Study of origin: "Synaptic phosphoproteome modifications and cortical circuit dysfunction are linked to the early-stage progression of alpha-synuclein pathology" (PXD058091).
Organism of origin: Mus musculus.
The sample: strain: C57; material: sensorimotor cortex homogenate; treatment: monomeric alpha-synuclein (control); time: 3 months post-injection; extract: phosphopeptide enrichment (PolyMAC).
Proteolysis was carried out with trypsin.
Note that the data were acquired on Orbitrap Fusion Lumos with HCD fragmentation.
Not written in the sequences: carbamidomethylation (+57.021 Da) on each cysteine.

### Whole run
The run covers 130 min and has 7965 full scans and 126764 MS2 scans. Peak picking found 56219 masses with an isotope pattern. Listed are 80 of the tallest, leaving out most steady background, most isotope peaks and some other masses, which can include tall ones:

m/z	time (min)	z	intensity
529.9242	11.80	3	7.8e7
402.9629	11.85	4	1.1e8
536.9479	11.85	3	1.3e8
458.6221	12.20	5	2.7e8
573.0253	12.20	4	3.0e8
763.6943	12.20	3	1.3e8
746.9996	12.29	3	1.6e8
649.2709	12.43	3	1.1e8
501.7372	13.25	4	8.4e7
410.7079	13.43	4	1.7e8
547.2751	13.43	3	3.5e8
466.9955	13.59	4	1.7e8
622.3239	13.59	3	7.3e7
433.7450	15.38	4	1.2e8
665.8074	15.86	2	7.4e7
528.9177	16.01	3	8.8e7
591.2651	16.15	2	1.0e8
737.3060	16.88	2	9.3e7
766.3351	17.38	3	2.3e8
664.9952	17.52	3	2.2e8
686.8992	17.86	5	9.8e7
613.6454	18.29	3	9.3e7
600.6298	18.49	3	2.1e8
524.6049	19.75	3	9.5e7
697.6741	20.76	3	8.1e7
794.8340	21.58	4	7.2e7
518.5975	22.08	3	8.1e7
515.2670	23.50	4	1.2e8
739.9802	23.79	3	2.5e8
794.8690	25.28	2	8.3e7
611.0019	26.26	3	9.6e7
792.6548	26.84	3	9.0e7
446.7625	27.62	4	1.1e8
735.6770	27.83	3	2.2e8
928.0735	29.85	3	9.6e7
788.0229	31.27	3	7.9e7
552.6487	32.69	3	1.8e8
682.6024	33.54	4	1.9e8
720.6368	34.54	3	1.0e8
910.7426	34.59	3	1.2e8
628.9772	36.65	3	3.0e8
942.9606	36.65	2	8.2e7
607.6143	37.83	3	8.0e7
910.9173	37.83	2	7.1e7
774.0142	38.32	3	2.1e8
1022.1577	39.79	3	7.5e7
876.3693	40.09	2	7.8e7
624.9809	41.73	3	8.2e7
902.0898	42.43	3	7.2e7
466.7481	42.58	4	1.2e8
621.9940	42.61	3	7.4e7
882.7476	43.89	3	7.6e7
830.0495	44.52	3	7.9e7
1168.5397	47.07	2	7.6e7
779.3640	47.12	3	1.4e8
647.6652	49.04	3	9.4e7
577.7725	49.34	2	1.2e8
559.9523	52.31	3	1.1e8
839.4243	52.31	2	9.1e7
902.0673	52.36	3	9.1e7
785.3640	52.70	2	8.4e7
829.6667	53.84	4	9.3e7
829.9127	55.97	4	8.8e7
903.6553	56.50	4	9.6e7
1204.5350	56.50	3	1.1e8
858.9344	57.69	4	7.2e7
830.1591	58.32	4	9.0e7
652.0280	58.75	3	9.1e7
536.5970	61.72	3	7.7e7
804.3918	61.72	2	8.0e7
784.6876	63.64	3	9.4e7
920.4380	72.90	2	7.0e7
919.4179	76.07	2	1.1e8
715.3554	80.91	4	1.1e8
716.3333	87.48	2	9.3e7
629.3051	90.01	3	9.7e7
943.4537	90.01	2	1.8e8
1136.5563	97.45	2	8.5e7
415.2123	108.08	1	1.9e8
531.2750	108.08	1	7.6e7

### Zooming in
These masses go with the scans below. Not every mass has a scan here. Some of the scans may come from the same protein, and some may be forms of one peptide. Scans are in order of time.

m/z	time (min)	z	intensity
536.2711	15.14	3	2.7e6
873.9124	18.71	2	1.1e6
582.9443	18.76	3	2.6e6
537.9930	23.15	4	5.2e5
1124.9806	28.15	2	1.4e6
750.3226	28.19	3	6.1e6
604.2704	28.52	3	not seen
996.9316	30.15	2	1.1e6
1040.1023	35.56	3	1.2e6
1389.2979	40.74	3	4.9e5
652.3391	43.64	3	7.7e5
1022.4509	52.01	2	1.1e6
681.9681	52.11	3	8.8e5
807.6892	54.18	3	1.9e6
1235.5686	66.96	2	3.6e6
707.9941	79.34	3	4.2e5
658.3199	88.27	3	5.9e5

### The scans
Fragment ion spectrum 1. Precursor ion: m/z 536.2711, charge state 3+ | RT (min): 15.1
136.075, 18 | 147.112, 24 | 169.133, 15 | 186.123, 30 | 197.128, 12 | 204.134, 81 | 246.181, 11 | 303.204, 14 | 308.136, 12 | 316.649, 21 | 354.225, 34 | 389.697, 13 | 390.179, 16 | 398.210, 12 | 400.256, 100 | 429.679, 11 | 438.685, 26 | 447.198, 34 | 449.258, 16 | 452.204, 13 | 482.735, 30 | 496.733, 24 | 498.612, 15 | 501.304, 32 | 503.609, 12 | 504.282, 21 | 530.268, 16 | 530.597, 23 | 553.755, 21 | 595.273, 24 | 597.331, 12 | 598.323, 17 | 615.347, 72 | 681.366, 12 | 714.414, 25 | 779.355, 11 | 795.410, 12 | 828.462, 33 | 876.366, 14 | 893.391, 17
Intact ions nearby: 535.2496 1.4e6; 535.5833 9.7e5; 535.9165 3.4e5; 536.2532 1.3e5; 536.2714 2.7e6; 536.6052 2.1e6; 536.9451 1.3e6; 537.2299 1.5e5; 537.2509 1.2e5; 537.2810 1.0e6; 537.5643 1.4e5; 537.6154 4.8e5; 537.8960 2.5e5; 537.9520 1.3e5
Top candidate: KRS[Phospho]PTENVNTPVGK (almost certain, 98%)
Source protein: MAP kinase-activating death domain protein (Madd, Q80U28)
Fragment annotation: 147.112 = y1, 204.134 = y2, 303.204 = y3, 400.256 = y4, 501.304 = y5, 615.347 = y6, 714.414 = y7, 828.462 = y8, 452.204 = b3, 779.355 = b6, 390.179 = b6++, 893.391 = b7, 447.198 = b7++, 496.733 = b8++, 553.755 = b9++, 186.123 = y2-H2O, 597.331 = y6-H2O, 598.323 = y6-NH3, 354.225 = b3-H3PO4, 316.649 = b5-H2O++, 681.366 = b6-H3PO4, 795.410 = b7-H3PO4, 876.366 = b7-NH3, 398.210 = b7-H3PO4++, 438.685 = b7-NH3++, 595.273 = b10-H2O++, 503.609 = prec-H3PO4+++, 530.268 = prec-H2O+++, 530.597 = prec-NH3+++, 169.133 = PV-CO internal, 197.128 = PV internal

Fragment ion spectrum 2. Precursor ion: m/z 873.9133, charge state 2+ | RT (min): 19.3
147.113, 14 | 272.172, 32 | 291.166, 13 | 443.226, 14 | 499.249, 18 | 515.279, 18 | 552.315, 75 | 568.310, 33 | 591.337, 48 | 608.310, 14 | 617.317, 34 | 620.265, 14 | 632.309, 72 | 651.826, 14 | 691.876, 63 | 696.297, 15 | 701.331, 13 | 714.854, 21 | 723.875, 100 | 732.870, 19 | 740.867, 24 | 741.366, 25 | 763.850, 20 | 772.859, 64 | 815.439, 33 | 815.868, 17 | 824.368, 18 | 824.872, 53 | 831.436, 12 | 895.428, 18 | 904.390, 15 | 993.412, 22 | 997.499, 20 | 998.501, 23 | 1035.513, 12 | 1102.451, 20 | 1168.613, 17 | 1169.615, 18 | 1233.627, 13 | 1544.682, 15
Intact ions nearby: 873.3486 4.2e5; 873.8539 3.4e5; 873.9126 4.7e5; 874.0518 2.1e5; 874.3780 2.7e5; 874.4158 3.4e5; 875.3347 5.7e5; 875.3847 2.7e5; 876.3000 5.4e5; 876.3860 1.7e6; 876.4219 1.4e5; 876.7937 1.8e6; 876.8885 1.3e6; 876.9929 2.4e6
Top candidate: TTPPTQKPPS[Phospho]PPM[Oxidation]SGK (highly likely, 90%)
Source protein: Abl interactor 2 (Abi2, P62484)
Fragment annotation: 147.113 = y1, 291.166 = y3, 632.309 = y6, 993.412 = y9, 772.859 = y14++, 568.310 = y6-CH4SO, 701.331 = y7-H3PO4, 895.428 = y9-H3PO4, 723.875 = y14-H3PO4++, 740.867 = y14-CH4SO++, 763.850 = y14-H2O++, 608.310 = b6-H2O, 552.315 = PPTQK internal, 741.366 = y14-CH4SO++ 13C

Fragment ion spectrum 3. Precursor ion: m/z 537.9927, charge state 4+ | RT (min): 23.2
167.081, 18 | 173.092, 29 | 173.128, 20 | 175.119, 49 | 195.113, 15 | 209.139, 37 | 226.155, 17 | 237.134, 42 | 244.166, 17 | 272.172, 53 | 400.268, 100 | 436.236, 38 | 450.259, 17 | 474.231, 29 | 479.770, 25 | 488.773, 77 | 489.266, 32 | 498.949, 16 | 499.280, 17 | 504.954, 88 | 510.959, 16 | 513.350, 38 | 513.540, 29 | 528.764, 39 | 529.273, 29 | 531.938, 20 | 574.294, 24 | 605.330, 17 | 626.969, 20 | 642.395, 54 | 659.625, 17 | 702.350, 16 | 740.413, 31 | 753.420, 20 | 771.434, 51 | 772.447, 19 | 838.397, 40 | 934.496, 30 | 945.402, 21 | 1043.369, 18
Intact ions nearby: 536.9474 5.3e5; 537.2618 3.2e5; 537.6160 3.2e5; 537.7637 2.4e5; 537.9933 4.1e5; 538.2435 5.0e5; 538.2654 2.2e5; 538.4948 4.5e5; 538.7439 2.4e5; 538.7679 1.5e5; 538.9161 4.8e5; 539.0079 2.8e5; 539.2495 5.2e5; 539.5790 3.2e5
Top candidate: TASETRSEGS[Phospho]EYEEIPKR (less likely, 30%); alternatively TASETRS[Phospho]EGSEYEEIPKR (less likely, 25%); alternatively TAS[Phospho]ETRSEGSEYEEIPKR (less likely, 25%); alternatively TASET[Phospho]RSEGSEYEEIPKR (less likely, 10%)
Source protein: Protein PRRC2A (Prrc2a, Q7TSC1)
Fragment annotation (first sequence): 175.119 = y1, 400.268 = y3, 513.350 = y4, 642.395 = y5, 771.434 = y6, 934.496 = y7, 659.625 = y16+++, 173.092 = b2, 753.420 = y6-H2O, 474.231 = SETR internal

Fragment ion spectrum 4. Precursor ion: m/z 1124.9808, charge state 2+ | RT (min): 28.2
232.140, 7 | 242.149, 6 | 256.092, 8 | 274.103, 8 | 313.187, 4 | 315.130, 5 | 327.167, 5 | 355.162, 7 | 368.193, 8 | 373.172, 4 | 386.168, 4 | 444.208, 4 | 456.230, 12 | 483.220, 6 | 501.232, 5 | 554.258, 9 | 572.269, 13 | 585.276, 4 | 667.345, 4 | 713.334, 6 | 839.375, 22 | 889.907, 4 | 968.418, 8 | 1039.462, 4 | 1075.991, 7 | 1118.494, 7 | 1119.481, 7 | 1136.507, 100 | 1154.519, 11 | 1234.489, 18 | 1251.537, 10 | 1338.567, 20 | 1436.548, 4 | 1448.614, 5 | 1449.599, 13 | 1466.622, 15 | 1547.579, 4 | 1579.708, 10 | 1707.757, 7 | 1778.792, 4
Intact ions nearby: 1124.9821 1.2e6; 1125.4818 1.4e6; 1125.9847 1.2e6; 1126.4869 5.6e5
Top candidate: ADSVAGAIQSDPAEGS[Phospho]QESHGR (almost certain, 99%)
Source protein: Receptor-type tyrosine-protein phosphatase N2 (Ptprn2, P80560)
Fragment annotation: 232.140 = y2, 456.230 = y4, 585.276 = y5, 713.334 = y6, 1234.489 = y11, 1436.548 = y13, 274.103 = b3, 373.172 = b4, 444.208 = b5, 501.232 = b6, 572.269 = b7, 839.375 = y8-H3PO4, 968.418 = y9-H3PO4, 1039.462 = y10-H3PO4, 1136.507 = y11-H3PO4, 1251.537 = y12-H3PO4, 1338.567 = y13-H3PO4, 1466.622 = y14-H3PO4, 1547.579 = y14-NH3, 1579.708 = y15-H3PO4, 1707.757 = y17-H3PO4, 889.907 = y18-H3PO4++, 256.092 = b3-H2O, 355.162 = b4-H2O, 483.220 = b6-H2O, 554.258 = b7-H2O, 667.345 = b8-H2O, 1075.991 = prec-H3PO4++, 242.149 = IQ internal, 313.187 = AIQ internal

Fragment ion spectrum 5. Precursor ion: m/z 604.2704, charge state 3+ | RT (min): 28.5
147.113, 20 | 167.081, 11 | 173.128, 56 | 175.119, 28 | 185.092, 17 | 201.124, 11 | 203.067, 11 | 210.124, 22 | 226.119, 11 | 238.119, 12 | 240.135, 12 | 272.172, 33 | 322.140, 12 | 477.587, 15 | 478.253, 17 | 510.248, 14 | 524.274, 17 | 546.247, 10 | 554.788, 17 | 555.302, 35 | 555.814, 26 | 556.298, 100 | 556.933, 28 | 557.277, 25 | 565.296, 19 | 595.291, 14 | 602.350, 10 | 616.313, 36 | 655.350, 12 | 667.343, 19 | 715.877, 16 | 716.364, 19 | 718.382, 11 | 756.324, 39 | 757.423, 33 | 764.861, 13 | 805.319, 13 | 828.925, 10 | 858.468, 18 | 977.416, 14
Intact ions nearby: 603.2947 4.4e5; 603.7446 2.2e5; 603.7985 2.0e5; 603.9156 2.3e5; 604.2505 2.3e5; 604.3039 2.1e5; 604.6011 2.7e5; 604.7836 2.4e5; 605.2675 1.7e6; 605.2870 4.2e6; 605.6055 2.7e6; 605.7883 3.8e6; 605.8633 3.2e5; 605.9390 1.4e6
Top candidate: TT[Phospho]PPTQKPPS[Phospho]PPMSGK (about even, 60%); alternatively T[Phospho]TPPTQKPPS[Phospho]PPMSGK (less likely, 25%)
Source protein: Abl interactor 2 (Abi2, P62484)
Fragment annotation (first sequence): 147.113 = y1, 616.313 = y6, 977.416 = y9, 764.861 = y14++, 510.248 = y14+++, 667.343 = y13-H3PO4++, 715.877 = y14-H3PO4++, 185.092 = b2-H3PO4

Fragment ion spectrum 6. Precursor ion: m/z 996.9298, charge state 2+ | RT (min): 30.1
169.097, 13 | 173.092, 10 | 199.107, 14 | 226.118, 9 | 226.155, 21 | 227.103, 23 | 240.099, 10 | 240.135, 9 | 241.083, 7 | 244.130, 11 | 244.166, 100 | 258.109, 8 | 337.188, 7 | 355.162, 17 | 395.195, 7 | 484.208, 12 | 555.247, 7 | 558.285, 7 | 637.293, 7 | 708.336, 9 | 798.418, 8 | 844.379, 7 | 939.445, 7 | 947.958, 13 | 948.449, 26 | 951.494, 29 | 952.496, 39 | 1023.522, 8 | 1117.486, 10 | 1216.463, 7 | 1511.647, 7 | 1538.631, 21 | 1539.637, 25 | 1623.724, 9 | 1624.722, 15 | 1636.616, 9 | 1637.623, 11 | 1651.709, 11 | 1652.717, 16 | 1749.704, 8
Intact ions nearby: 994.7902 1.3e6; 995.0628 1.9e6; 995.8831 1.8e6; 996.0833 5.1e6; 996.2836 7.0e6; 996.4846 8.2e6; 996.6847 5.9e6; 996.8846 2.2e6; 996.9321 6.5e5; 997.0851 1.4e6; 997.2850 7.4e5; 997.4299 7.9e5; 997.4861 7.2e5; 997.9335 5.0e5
Top candidate: TASETRS[Phospho]EGSEYEEIPK (less likely, 30%); alternatively TASETRSEGS[Phospho]EYEEIPK (less likely, 20%); alternatively TAS[Phospho]ETRSEGSEYEEIPK (less likely, 20%); alternatively TASET[Phospho]RSEGSEYEEIPK (less likely, 15%)
Source protein: Protein PRRC2A (Prrc2a, Q7TSC1)
Fragment annotation (first sequence): 244.166 = y2, 173.092 = b2, 1636.616 = b14, 1749.704 = b15, 226.155 = y2-H2O, 844.379 = b8-H3PO4, 1117.486 = b11-H3PO4, 1538.631 = b14-H3PO4, 1651.709 = b15-H3PO4, 1539.637 = b14-H3PO4 13C, 1637.623 = b14 13C, 1652.717 = b15-H3PO4 13C

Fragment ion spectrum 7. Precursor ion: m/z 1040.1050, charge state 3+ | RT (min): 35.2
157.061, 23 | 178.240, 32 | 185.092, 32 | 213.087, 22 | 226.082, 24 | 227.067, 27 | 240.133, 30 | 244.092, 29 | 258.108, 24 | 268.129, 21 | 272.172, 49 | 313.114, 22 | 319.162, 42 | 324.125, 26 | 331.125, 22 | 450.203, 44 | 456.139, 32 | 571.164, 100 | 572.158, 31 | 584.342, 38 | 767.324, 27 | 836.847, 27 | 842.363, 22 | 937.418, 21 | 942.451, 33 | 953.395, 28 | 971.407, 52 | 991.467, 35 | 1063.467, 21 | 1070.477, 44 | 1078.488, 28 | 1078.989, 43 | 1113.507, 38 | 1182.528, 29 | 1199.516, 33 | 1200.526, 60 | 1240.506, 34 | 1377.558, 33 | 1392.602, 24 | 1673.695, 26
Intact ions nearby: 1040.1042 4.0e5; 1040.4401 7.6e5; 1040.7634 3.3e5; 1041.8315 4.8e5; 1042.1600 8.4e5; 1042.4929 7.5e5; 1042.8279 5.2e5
Top candidate: S[Phospho]SSSTTASSSPSTVVHSAHSEAADSTEMGDK (less likely, 20%); alternatively SSSSTTASSS[Phospho]PSTVVHSAHSEAADSTEMGDK (less likely, 20%); alternatively SS[Phospho]SSTTASSSPSTVVHSAHSEAADSTEMGDK (less likely, 15%); alternatively SSSSTTAS[Phospho]SSPSTVVHSAHSEAADSTEMGDK (less likely, 10%)
Source protein: MAP kinase-activating death domain protein (Madd, Q80U28), if the peptide is right
Fragment annotation (first sequence): 319.162 = y3, 450.203 = y4, 767.324 = y7, 953.395 = y9, 1240.506 = y12, 1377.558 = y13, 836.847 = y16++, 1078.488 = y21++, 1113.507 = y22-NH3++, 1200.526 = y24-NH3++, 157.061 = b2-H3PO4, 244.092 = b3-H3PO4, 331.125 = b4-H3PO4, 258.108 = AAD internal, 1078.989 = y21++ 13C

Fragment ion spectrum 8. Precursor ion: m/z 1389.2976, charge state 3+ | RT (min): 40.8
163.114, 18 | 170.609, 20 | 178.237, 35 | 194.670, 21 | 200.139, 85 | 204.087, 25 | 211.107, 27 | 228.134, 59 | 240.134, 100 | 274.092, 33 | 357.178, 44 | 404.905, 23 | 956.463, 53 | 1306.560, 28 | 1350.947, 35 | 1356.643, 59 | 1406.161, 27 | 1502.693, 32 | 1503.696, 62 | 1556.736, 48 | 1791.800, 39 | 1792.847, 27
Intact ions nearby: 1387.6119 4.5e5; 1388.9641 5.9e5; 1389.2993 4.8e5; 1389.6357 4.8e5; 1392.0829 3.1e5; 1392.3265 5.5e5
Top candidate: NIEKPTGTDPAGRDS[Phospho]PIQSCQDLTPVSHSQSETQMGSK via the M+2 peak (less likely, 25%); alternatively NIEKPTGTDPAGRDSPIQSCQDLT[Phospho]PVSHSQSETQMGSK via the M+2 peak (less likely, 20%); alternatively NIEKPTGTDPAGRDSPIQS[Phospho]CQDLTPVSHSQSETQMGSK via the M+2 peak (less likely, 5%)
Source protein: Netrin receptor DCC (Dcc, P70211), if the peptide is right
Fragment annotation (first sequence): 1306.560 = y12, 1502.693 = y14, 1791.800 = y33++, 228.134 = b2, 357.178 = b3, 956.463 = b9, 211.107 = b2-NH3, 200.139 = a2, 1503.696 = y14 13C

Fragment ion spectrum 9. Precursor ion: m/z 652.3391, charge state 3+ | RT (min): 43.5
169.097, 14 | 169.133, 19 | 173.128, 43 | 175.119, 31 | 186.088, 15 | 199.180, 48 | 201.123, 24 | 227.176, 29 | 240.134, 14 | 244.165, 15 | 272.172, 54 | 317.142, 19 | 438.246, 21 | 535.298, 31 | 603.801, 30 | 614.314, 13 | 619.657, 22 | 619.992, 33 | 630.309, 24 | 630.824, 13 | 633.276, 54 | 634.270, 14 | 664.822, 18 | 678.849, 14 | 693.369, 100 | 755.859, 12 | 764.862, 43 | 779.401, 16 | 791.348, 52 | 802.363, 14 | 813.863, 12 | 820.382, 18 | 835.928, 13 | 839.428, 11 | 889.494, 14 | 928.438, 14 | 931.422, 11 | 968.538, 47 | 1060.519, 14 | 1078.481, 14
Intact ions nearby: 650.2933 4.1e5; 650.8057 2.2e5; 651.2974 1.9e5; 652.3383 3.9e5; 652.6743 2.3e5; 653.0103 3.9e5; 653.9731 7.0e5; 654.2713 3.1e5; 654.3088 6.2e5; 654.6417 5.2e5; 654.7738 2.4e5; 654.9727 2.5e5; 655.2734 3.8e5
Top candidate: ILQEKLDQPVSAPPS[Phospho]PR (highly likely, 90%)
Source protein: Coiled-coil domain-containing protein 6 (Ccdc6, D3YZP9)
Fragment annotation: 175.119 = y1, 272.172 = y2, 633.276 = y5, 317.142 = y5++, 791.348 = y7, 227.176 = b2, 968.538 = b8, 438.246 = y4-H3PO4, 535.298 = y5-H3PO4, 693.369 = y7-H3PO4, 889.494 = y9-H3PO4, 199.180 = a2, 169.097 = AP internal

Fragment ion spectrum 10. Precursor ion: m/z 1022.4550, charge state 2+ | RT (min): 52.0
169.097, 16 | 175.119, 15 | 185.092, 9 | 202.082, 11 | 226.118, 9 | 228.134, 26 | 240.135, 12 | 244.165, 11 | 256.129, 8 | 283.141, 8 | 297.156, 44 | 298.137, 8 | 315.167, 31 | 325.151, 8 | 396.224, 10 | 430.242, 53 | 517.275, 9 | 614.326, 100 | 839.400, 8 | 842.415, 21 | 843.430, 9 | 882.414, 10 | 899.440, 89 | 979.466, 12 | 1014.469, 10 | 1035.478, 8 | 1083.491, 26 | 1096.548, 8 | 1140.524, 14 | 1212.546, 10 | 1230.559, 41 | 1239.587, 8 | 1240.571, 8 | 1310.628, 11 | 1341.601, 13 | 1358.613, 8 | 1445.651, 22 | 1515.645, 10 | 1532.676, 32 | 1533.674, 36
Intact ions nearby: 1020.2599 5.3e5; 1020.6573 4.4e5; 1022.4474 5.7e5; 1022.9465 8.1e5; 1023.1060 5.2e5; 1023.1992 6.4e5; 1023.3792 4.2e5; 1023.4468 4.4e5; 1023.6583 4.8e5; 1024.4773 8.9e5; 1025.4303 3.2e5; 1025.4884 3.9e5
Top candidate: INSVSSQFS[Phospho]DGPMPSPSAR (highly likely, 90%)
Source protein: Receptor-type tyrosine-protein phosphatase N2 (Ptprn2, P80560)
Fragment annotation: 175.119 = y1, 430.242 = y4, 517.275 = y5, 614.326 = y6, 842.415 = y8, 899.440 = y9, 1014.469 = y10, 228.134 = b2, 315.167 = b3, 882.414 = y9-NH3, 1083.491 = y11-H3PO4, 1230.559 = y12-H3PO4, 1358.613 = y13-H3PO4, 1445.651 = y14-H3PO4, 1532.676 = y15-H3PO4, 297.156 = b3-H2O, 298.137 = b3-NH3, 396.224 = b4-H2O, 185.092 = PS internal, 202.082 = NS internal, 256.129 = PSA internal, 1533.674 = y15-H3PO4 13C

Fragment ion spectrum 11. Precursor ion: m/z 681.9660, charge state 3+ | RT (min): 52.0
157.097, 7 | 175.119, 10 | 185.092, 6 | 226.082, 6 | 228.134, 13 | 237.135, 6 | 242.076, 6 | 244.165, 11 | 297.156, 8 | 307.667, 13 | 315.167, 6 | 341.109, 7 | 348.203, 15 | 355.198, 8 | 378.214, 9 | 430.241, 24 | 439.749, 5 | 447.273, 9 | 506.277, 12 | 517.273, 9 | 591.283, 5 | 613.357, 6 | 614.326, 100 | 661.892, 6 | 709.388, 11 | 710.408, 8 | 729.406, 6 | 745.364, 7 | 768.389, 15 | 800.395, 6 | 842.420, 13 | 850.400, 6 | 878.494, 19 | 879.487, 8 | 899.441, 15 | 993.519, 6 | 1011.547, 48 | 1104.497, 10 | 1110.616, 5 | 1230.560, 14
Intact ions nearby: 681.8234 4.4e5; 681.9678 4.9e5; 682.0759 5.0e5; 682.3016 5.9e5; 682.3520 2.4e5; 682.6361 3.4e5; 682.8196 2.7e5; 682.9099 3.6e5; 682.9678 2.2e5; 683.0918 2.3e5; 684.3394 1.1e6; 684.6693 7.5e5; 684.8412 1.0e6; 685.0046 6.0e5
The same neutral mass as scan 10, at another charge and at about the same time. Recurring here: scan 10's b2, b3, y1, y4, y5, y6, y8 and y9.
Top candidate: INSVSSQFS[Phospho]DGPMPSPSAR (highly likely, 85%); alternatively INSVSS[Phospho]QFSDGPMPSPSAR (less likely, 5%)
Source protein: Receptor-type tyrosine-protein phosphatase N2 (Ptprn2, P80560)
Fragment annotation (first sequence): 175.119 = y1, 430.241 = y4, 517.273 = y5, 614.326 = y6, 307.667 = y6++, 745.364 = y7, 842.420 = y8, 899.441 = y9, 228.134 = b2, 315.167 = b3, 1230.560 = y12-H3PO4, 297.156 = b3-H2O, 1104.497 = b11-H3PO4, 157.097 = PS-CO internal, 185.092 = PS internal

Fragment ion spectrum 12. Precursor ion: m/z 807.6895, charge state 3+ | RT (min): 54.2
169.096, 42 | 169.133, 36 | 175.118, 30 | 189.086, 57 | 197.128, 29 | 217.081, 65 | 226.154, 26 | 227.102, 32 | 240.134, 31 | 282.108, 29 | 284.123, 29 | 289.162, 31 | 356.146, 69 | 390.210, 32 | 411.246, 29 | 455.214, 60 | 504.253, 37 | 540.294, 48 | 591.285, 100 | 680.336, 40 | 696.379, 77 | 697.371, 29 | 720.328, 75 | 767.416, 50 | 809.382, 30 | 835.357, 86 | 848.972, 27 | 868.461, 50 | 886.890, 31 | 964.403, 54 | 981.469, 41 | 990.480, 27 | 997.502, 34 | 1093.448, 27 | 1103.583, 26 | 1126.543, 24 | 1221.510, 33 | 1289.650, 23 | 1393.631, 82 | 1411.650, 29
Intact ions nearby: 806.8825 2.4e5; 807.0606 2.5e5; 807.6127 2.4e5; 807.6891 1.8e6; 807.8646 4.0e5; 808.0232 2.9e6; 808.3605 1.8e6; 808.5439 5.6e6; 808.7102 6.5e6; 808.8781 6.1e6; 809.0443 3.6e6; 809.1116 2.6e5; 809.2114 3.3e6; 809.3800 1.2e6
Top candidate: SEQPEEVLSS[Phospho]EEETAGVEHVR (about even, 50%); alternatively SEQPEEVLS[Phospho]SEEETAGVEHVR (about even, 50%)
Source protein: Receptor-type tyrosine-protein phosphatase N2 (Ptprn2, P80560)
Fragment annotation (first sequence): 175.118 = y1, 411.246 = y3, 540.294 = y4, 696.379 = y6, 767.416 = y7, 868.461 = y8, 997.502 = y9, 1126.543 = y10, 217.081 = b2, 1411.650 = y13-H3PO4, 189.086 = a2, 356.146 = PEE internal, 455.214 = PEEV internal

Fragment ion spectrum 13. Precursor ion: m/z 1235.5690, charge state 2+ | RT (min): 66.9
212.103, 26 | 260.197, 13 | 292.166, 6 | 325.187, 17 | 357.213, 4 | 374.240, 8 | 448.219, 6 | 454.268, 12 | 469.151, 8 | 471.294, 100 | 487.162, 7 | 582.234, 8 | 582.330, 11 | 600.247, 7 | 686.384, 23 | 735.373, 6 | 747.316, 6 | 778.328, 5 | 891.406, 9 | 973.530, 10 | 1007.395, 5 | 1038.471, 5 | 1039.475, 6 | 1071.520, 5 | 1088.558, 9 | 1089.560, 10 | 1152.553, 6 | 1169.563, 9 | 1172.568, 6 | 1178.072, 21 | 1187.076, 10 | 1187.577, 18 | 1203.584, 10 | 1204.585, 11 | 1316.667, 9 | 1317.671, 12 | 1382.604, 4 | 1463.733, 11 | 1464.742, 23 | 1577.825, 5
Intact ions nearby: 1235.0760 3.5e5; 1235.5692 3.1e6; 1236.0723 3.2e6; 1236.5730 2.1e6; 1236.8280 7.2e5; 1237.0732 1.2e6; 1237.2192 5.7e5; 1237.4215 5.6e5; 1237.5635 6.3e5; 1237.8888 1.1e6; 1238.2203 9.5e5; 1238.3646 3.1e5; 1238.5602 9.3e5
Top candidate: KYSS[Phospho]CSTIFLDDSTVSQPNLK (about even, 40%); alternatively KYSSCS[Phospho]TIFLDDSTVSQPNLK (less likely, 25%); alternatively KYS[Phospho]SCSTIFLDDSTVSQPNLK (less likely, 25%); alternatively KYSSCST[Phospho]IFLDDSTVSQPNLK (less likely, 5%)
Source protein: Cyclin-Y (Ccny, Q8BGU5)
Fragment annotation (first sequence): 260.197 = y2, 374.240 = y3, 471.294 = y4, 686.384 = y6, 973.530 = y9, 1088.558 = y10, 1203.584 = y11, 1316.667 = y12, 1463.733 = y13, 292.166 = b2, 1007.395 = b8, 357.213 = y3-NH3, 454.268 = y4-NH3, 582.330 = y5-NH3, 448.219 = b4-H3PO4, 1169.563 = b10-H3PO4, 212.103 = PN internal, 325.187 = PNL internal, 1089.560 = y10 13C, 1204.585 = y11 13C, 1317.671 = y12 13C

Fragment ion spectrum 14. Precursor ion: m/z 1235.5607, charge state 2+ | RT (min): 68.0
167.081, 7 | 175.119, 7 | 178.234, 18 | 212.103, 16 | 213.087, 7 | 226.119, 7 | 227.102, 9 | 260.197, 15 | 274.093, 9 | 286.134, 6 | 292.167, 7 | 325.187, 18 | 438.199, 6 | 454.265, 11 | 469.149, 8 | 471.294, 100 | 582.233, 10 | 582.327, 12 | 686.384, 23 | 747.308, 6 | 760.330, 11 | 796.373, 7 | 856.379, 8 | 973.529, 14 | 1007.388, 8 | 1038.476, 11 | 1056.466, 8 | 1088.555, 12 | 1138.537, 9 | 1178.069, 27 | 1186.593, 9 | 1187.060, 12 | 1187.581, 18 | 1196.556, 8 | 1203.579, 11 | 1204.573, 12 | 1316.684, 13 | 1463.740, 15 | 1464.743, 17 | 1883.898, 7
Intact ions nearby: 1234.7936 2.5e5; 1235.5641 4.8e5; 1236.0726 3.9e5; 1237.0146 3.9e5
Top candidate: KYS[Phospho]SCSTIFLDDSTVSQPNLK (less likely, 30%); alternatively KYSSCS[Phospho]TIFLDDSTVSQPNLK (less likely, 30%); alternatively KYSS[Phospho]CSTIFLDDSTVSQPNLK (less likely, 25%); alternatively KYSSCST[Phospho]IFLDDSTVSQPNLK (less likely, 5%)
Source protein: Cyclin-Y (Ccny, Q8BGU5)
Fragment annotation (first sequence): 260.197 = y2, 471.294 = y4, 686.384 = y6, 973.529 = y9, 1088.555 = y10, 1203.579 = y11, 1316.684 = y12, 1463.740 = y13, 292.167 = b2, 1007.388 = b8, 454.265 = y4-NH3, 582.327 = y5-NH3, 1056.466 = b9-H3PO4, 1186.593 = prec-H3PO4++, 212.103 = PN internal, 226.119 = QP internal, 325.187 = PNL internal, 1204.573 = y11 13C, 1464.743 = y13 13C

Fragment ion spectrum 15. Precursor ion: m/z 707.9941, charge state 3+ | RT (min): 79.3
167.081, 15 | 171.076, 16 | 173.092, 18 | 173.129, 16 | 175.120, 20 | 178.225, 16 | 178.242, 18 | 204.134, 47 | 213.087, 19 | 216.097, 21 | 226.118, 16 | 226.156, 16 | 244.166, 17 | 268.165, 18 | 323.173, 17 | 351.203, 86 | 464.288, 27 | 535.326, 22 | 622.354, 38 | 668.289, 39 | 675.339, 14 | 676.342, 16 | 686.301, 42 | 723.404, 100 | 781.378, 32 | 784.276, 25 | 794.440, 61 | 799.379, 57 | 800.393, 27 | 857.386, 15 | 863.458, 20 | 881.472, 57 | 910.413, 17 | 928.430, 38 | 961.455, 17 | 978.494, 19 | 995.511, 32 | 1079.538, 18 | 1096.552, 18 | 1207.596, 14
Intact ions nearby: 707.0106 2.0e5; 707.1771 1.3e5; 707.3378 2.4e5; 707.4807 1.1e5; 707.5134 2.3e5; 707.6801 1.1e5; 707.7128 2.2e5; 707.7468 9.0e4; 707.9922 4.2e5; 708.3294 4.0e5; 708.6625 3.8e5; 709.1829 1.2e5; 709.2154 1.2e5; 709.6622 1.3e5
Top candidate: ATLS[Phospho]DSEIETNSATSAIFGK (about even, 60%); alternatively ATLSDS[Phospho]EIETNSATSAIFGK (less likely, 35%)
Source protein: MAP kinase-activating death domain protein (Madd, Q80U28)
Fragment annotation (first sequence): 204.134 = y2, 351.203 = y3, 464.288 = y4, 535.326 = y5, 268.165 = y5++, 622.354 = y6, 723.404 = y7, 794.440 = y8, 881.472 = y9, 995.511 = y10, 1096.552 = y11, 173.092 = b2, 784.276 = b7, 863.458 = y9-H2O, 978.494 = y10-NH3, 1079.538 = y11-NH3, 1207.596 = y12-H2O, 686.301 = b7-H3PO4, 799.379 = b8-H3PO4, 928.430 = b9-H3PO4, 675.339 = prec-H3PO4+++, 216.097 = TN internal

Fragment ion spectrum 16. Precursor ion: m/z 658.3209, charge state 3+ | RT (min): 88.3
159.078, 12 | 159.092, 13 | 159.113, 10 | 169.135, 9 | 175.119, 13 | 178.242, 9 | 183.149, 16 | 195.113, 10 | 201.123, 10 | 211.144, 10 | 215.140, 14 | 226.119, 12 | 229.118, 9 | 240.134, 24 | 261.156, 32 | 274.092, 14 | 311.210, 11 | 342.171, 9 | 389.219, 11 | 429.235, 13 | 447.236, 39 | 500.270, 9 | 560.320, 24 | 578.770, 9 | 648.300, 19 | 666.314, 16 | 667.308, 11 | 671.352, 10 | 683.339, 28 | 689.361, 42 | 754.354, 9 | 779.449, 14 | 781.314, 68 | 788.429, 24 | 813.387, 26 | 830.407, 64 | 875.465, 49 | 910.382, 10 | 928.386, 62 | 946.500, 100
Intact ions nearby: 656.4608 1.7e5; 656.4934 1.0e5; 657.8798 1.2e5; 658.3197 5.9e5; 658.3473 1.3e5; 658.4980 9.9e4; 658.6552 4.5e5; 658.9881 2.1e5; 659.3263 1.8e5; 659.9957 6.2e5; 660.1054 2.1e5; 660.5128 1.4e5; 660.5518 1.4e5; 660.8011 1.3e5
Top candidate: S[Phospho]LKEENFVASVELWNK (almost certain, 99%)
Source protein: MAP kinase-activating death domain protein (Madd, Q80U28)
Fragment annotation: 261.156 = y2, 447.236 = y3, 560.320 = y4, 689.361 = y5, 788.429 = y6, 875.465 = y7, 946.500 = y8, 781.314 = b6, 928.386 = b7, 671.352 = y5-H2O, 429.235 = y7-H2O++, 311.210 = b3-H3PO4, 683.339 = b6-H3PO4, 342.171 = b6-H3PO4++, 830.407 = b7-H3PO4, 159.078 = AS internal, 201.123 = VE-CO internal, 229.118 = VE internal, 500.270 = LKEE internal, 159.092 = W immonium

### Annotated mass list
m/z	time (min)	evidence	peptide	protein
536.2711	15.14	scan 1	KRS[Phospho]PTENVNTPVGK	Madd
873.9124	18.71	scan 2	TTPPTQKPPS[Phospho]PPM[Oxidation]SGK	Abi2
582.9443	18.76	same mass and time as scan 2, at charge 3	TTPPTQKPPS[Phospho]PPM[Oxidation]SGK	Abi2
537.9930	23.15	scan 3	TASETRSEGS[Phospho]EYEEIPKR (site uncertain)	Prrc2a
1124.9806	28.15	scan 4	ADSVAGAIQSDPAEGS[Phospho]QESHGR	Ptprn2
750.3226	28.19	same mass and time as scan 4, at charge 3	ADSVAGAIQSDPAEGS[Phospho]QESHGR	Ptprn2
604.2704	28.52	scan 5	TT[Phospho]PPTQKPPS[Phospho]PPMSGK (site uncertain)	Abi2
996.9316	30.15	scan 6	TASETRS[Phospho]EGSEYEEIPK (site uncertain)	Prrc2a
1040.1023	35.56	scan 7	S[Phospho]SSSTTASSSPSTVVHSAHSEAADSTEMGDK (only a guess)	Madd, if the peptide is right
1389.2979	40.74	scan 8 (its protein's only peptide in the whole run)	NIEKPTGTDPAGRDS[Phospho]PIQSCQDLTPVSHSQSETQMGSK via the M+2 peak (only a guess)	Dcc, if the peptide is right (rests on one peptide)
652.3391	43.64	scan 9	ILQEKLDQPVSAPPS[Phospho]PR	Ccdc6
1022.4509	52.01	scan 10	INSVSSQFS[Phospho]DGPMPSPSAR	Ptprn2
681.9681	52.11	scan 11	INSVSSQFS[Phospho]DGPMPSPSAR (site uncertain)	Ptprn2
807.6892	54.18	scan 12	SEQPEEVLSS[Phospho]EEETAGVEHVR (site uncertain)	Ptprn2
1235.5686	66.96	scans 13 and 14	KYSS[Phospho]CSTIFLDDSTVSQPNLK (site uncertain)	Ccny
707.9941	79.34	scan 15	ATLS[Phospho]DSEIETNSATSAIFGK (site uncertain)	Madd
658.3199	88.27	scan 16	S[Phospho]LKEENFVASVELWNK	Madd

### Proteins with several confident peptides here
- Scans 1, 15 and 16: 3 peptides of MAP kinase-activating death domain protein (Madd, Q80U28). These scans cover residues 1056-1069, 1109-1124 and 1234-1253 of its 1577 residues. Scan 7 may belong here too.
- Scans 3 and 6: 2 peptides of Protein PRRC2A (Prrc2a, Q7TSC1). These scans cover residues 1081-1098 of its 2158 residues.
- Scans 4, 10, 11 and 12: 3 peptides of Receptor-type tyrosine-protein phosphatase N2 (Ptprn2, P80560). These scans cover residues 324-345, 414-434 and 676-694 of its 1001 residues.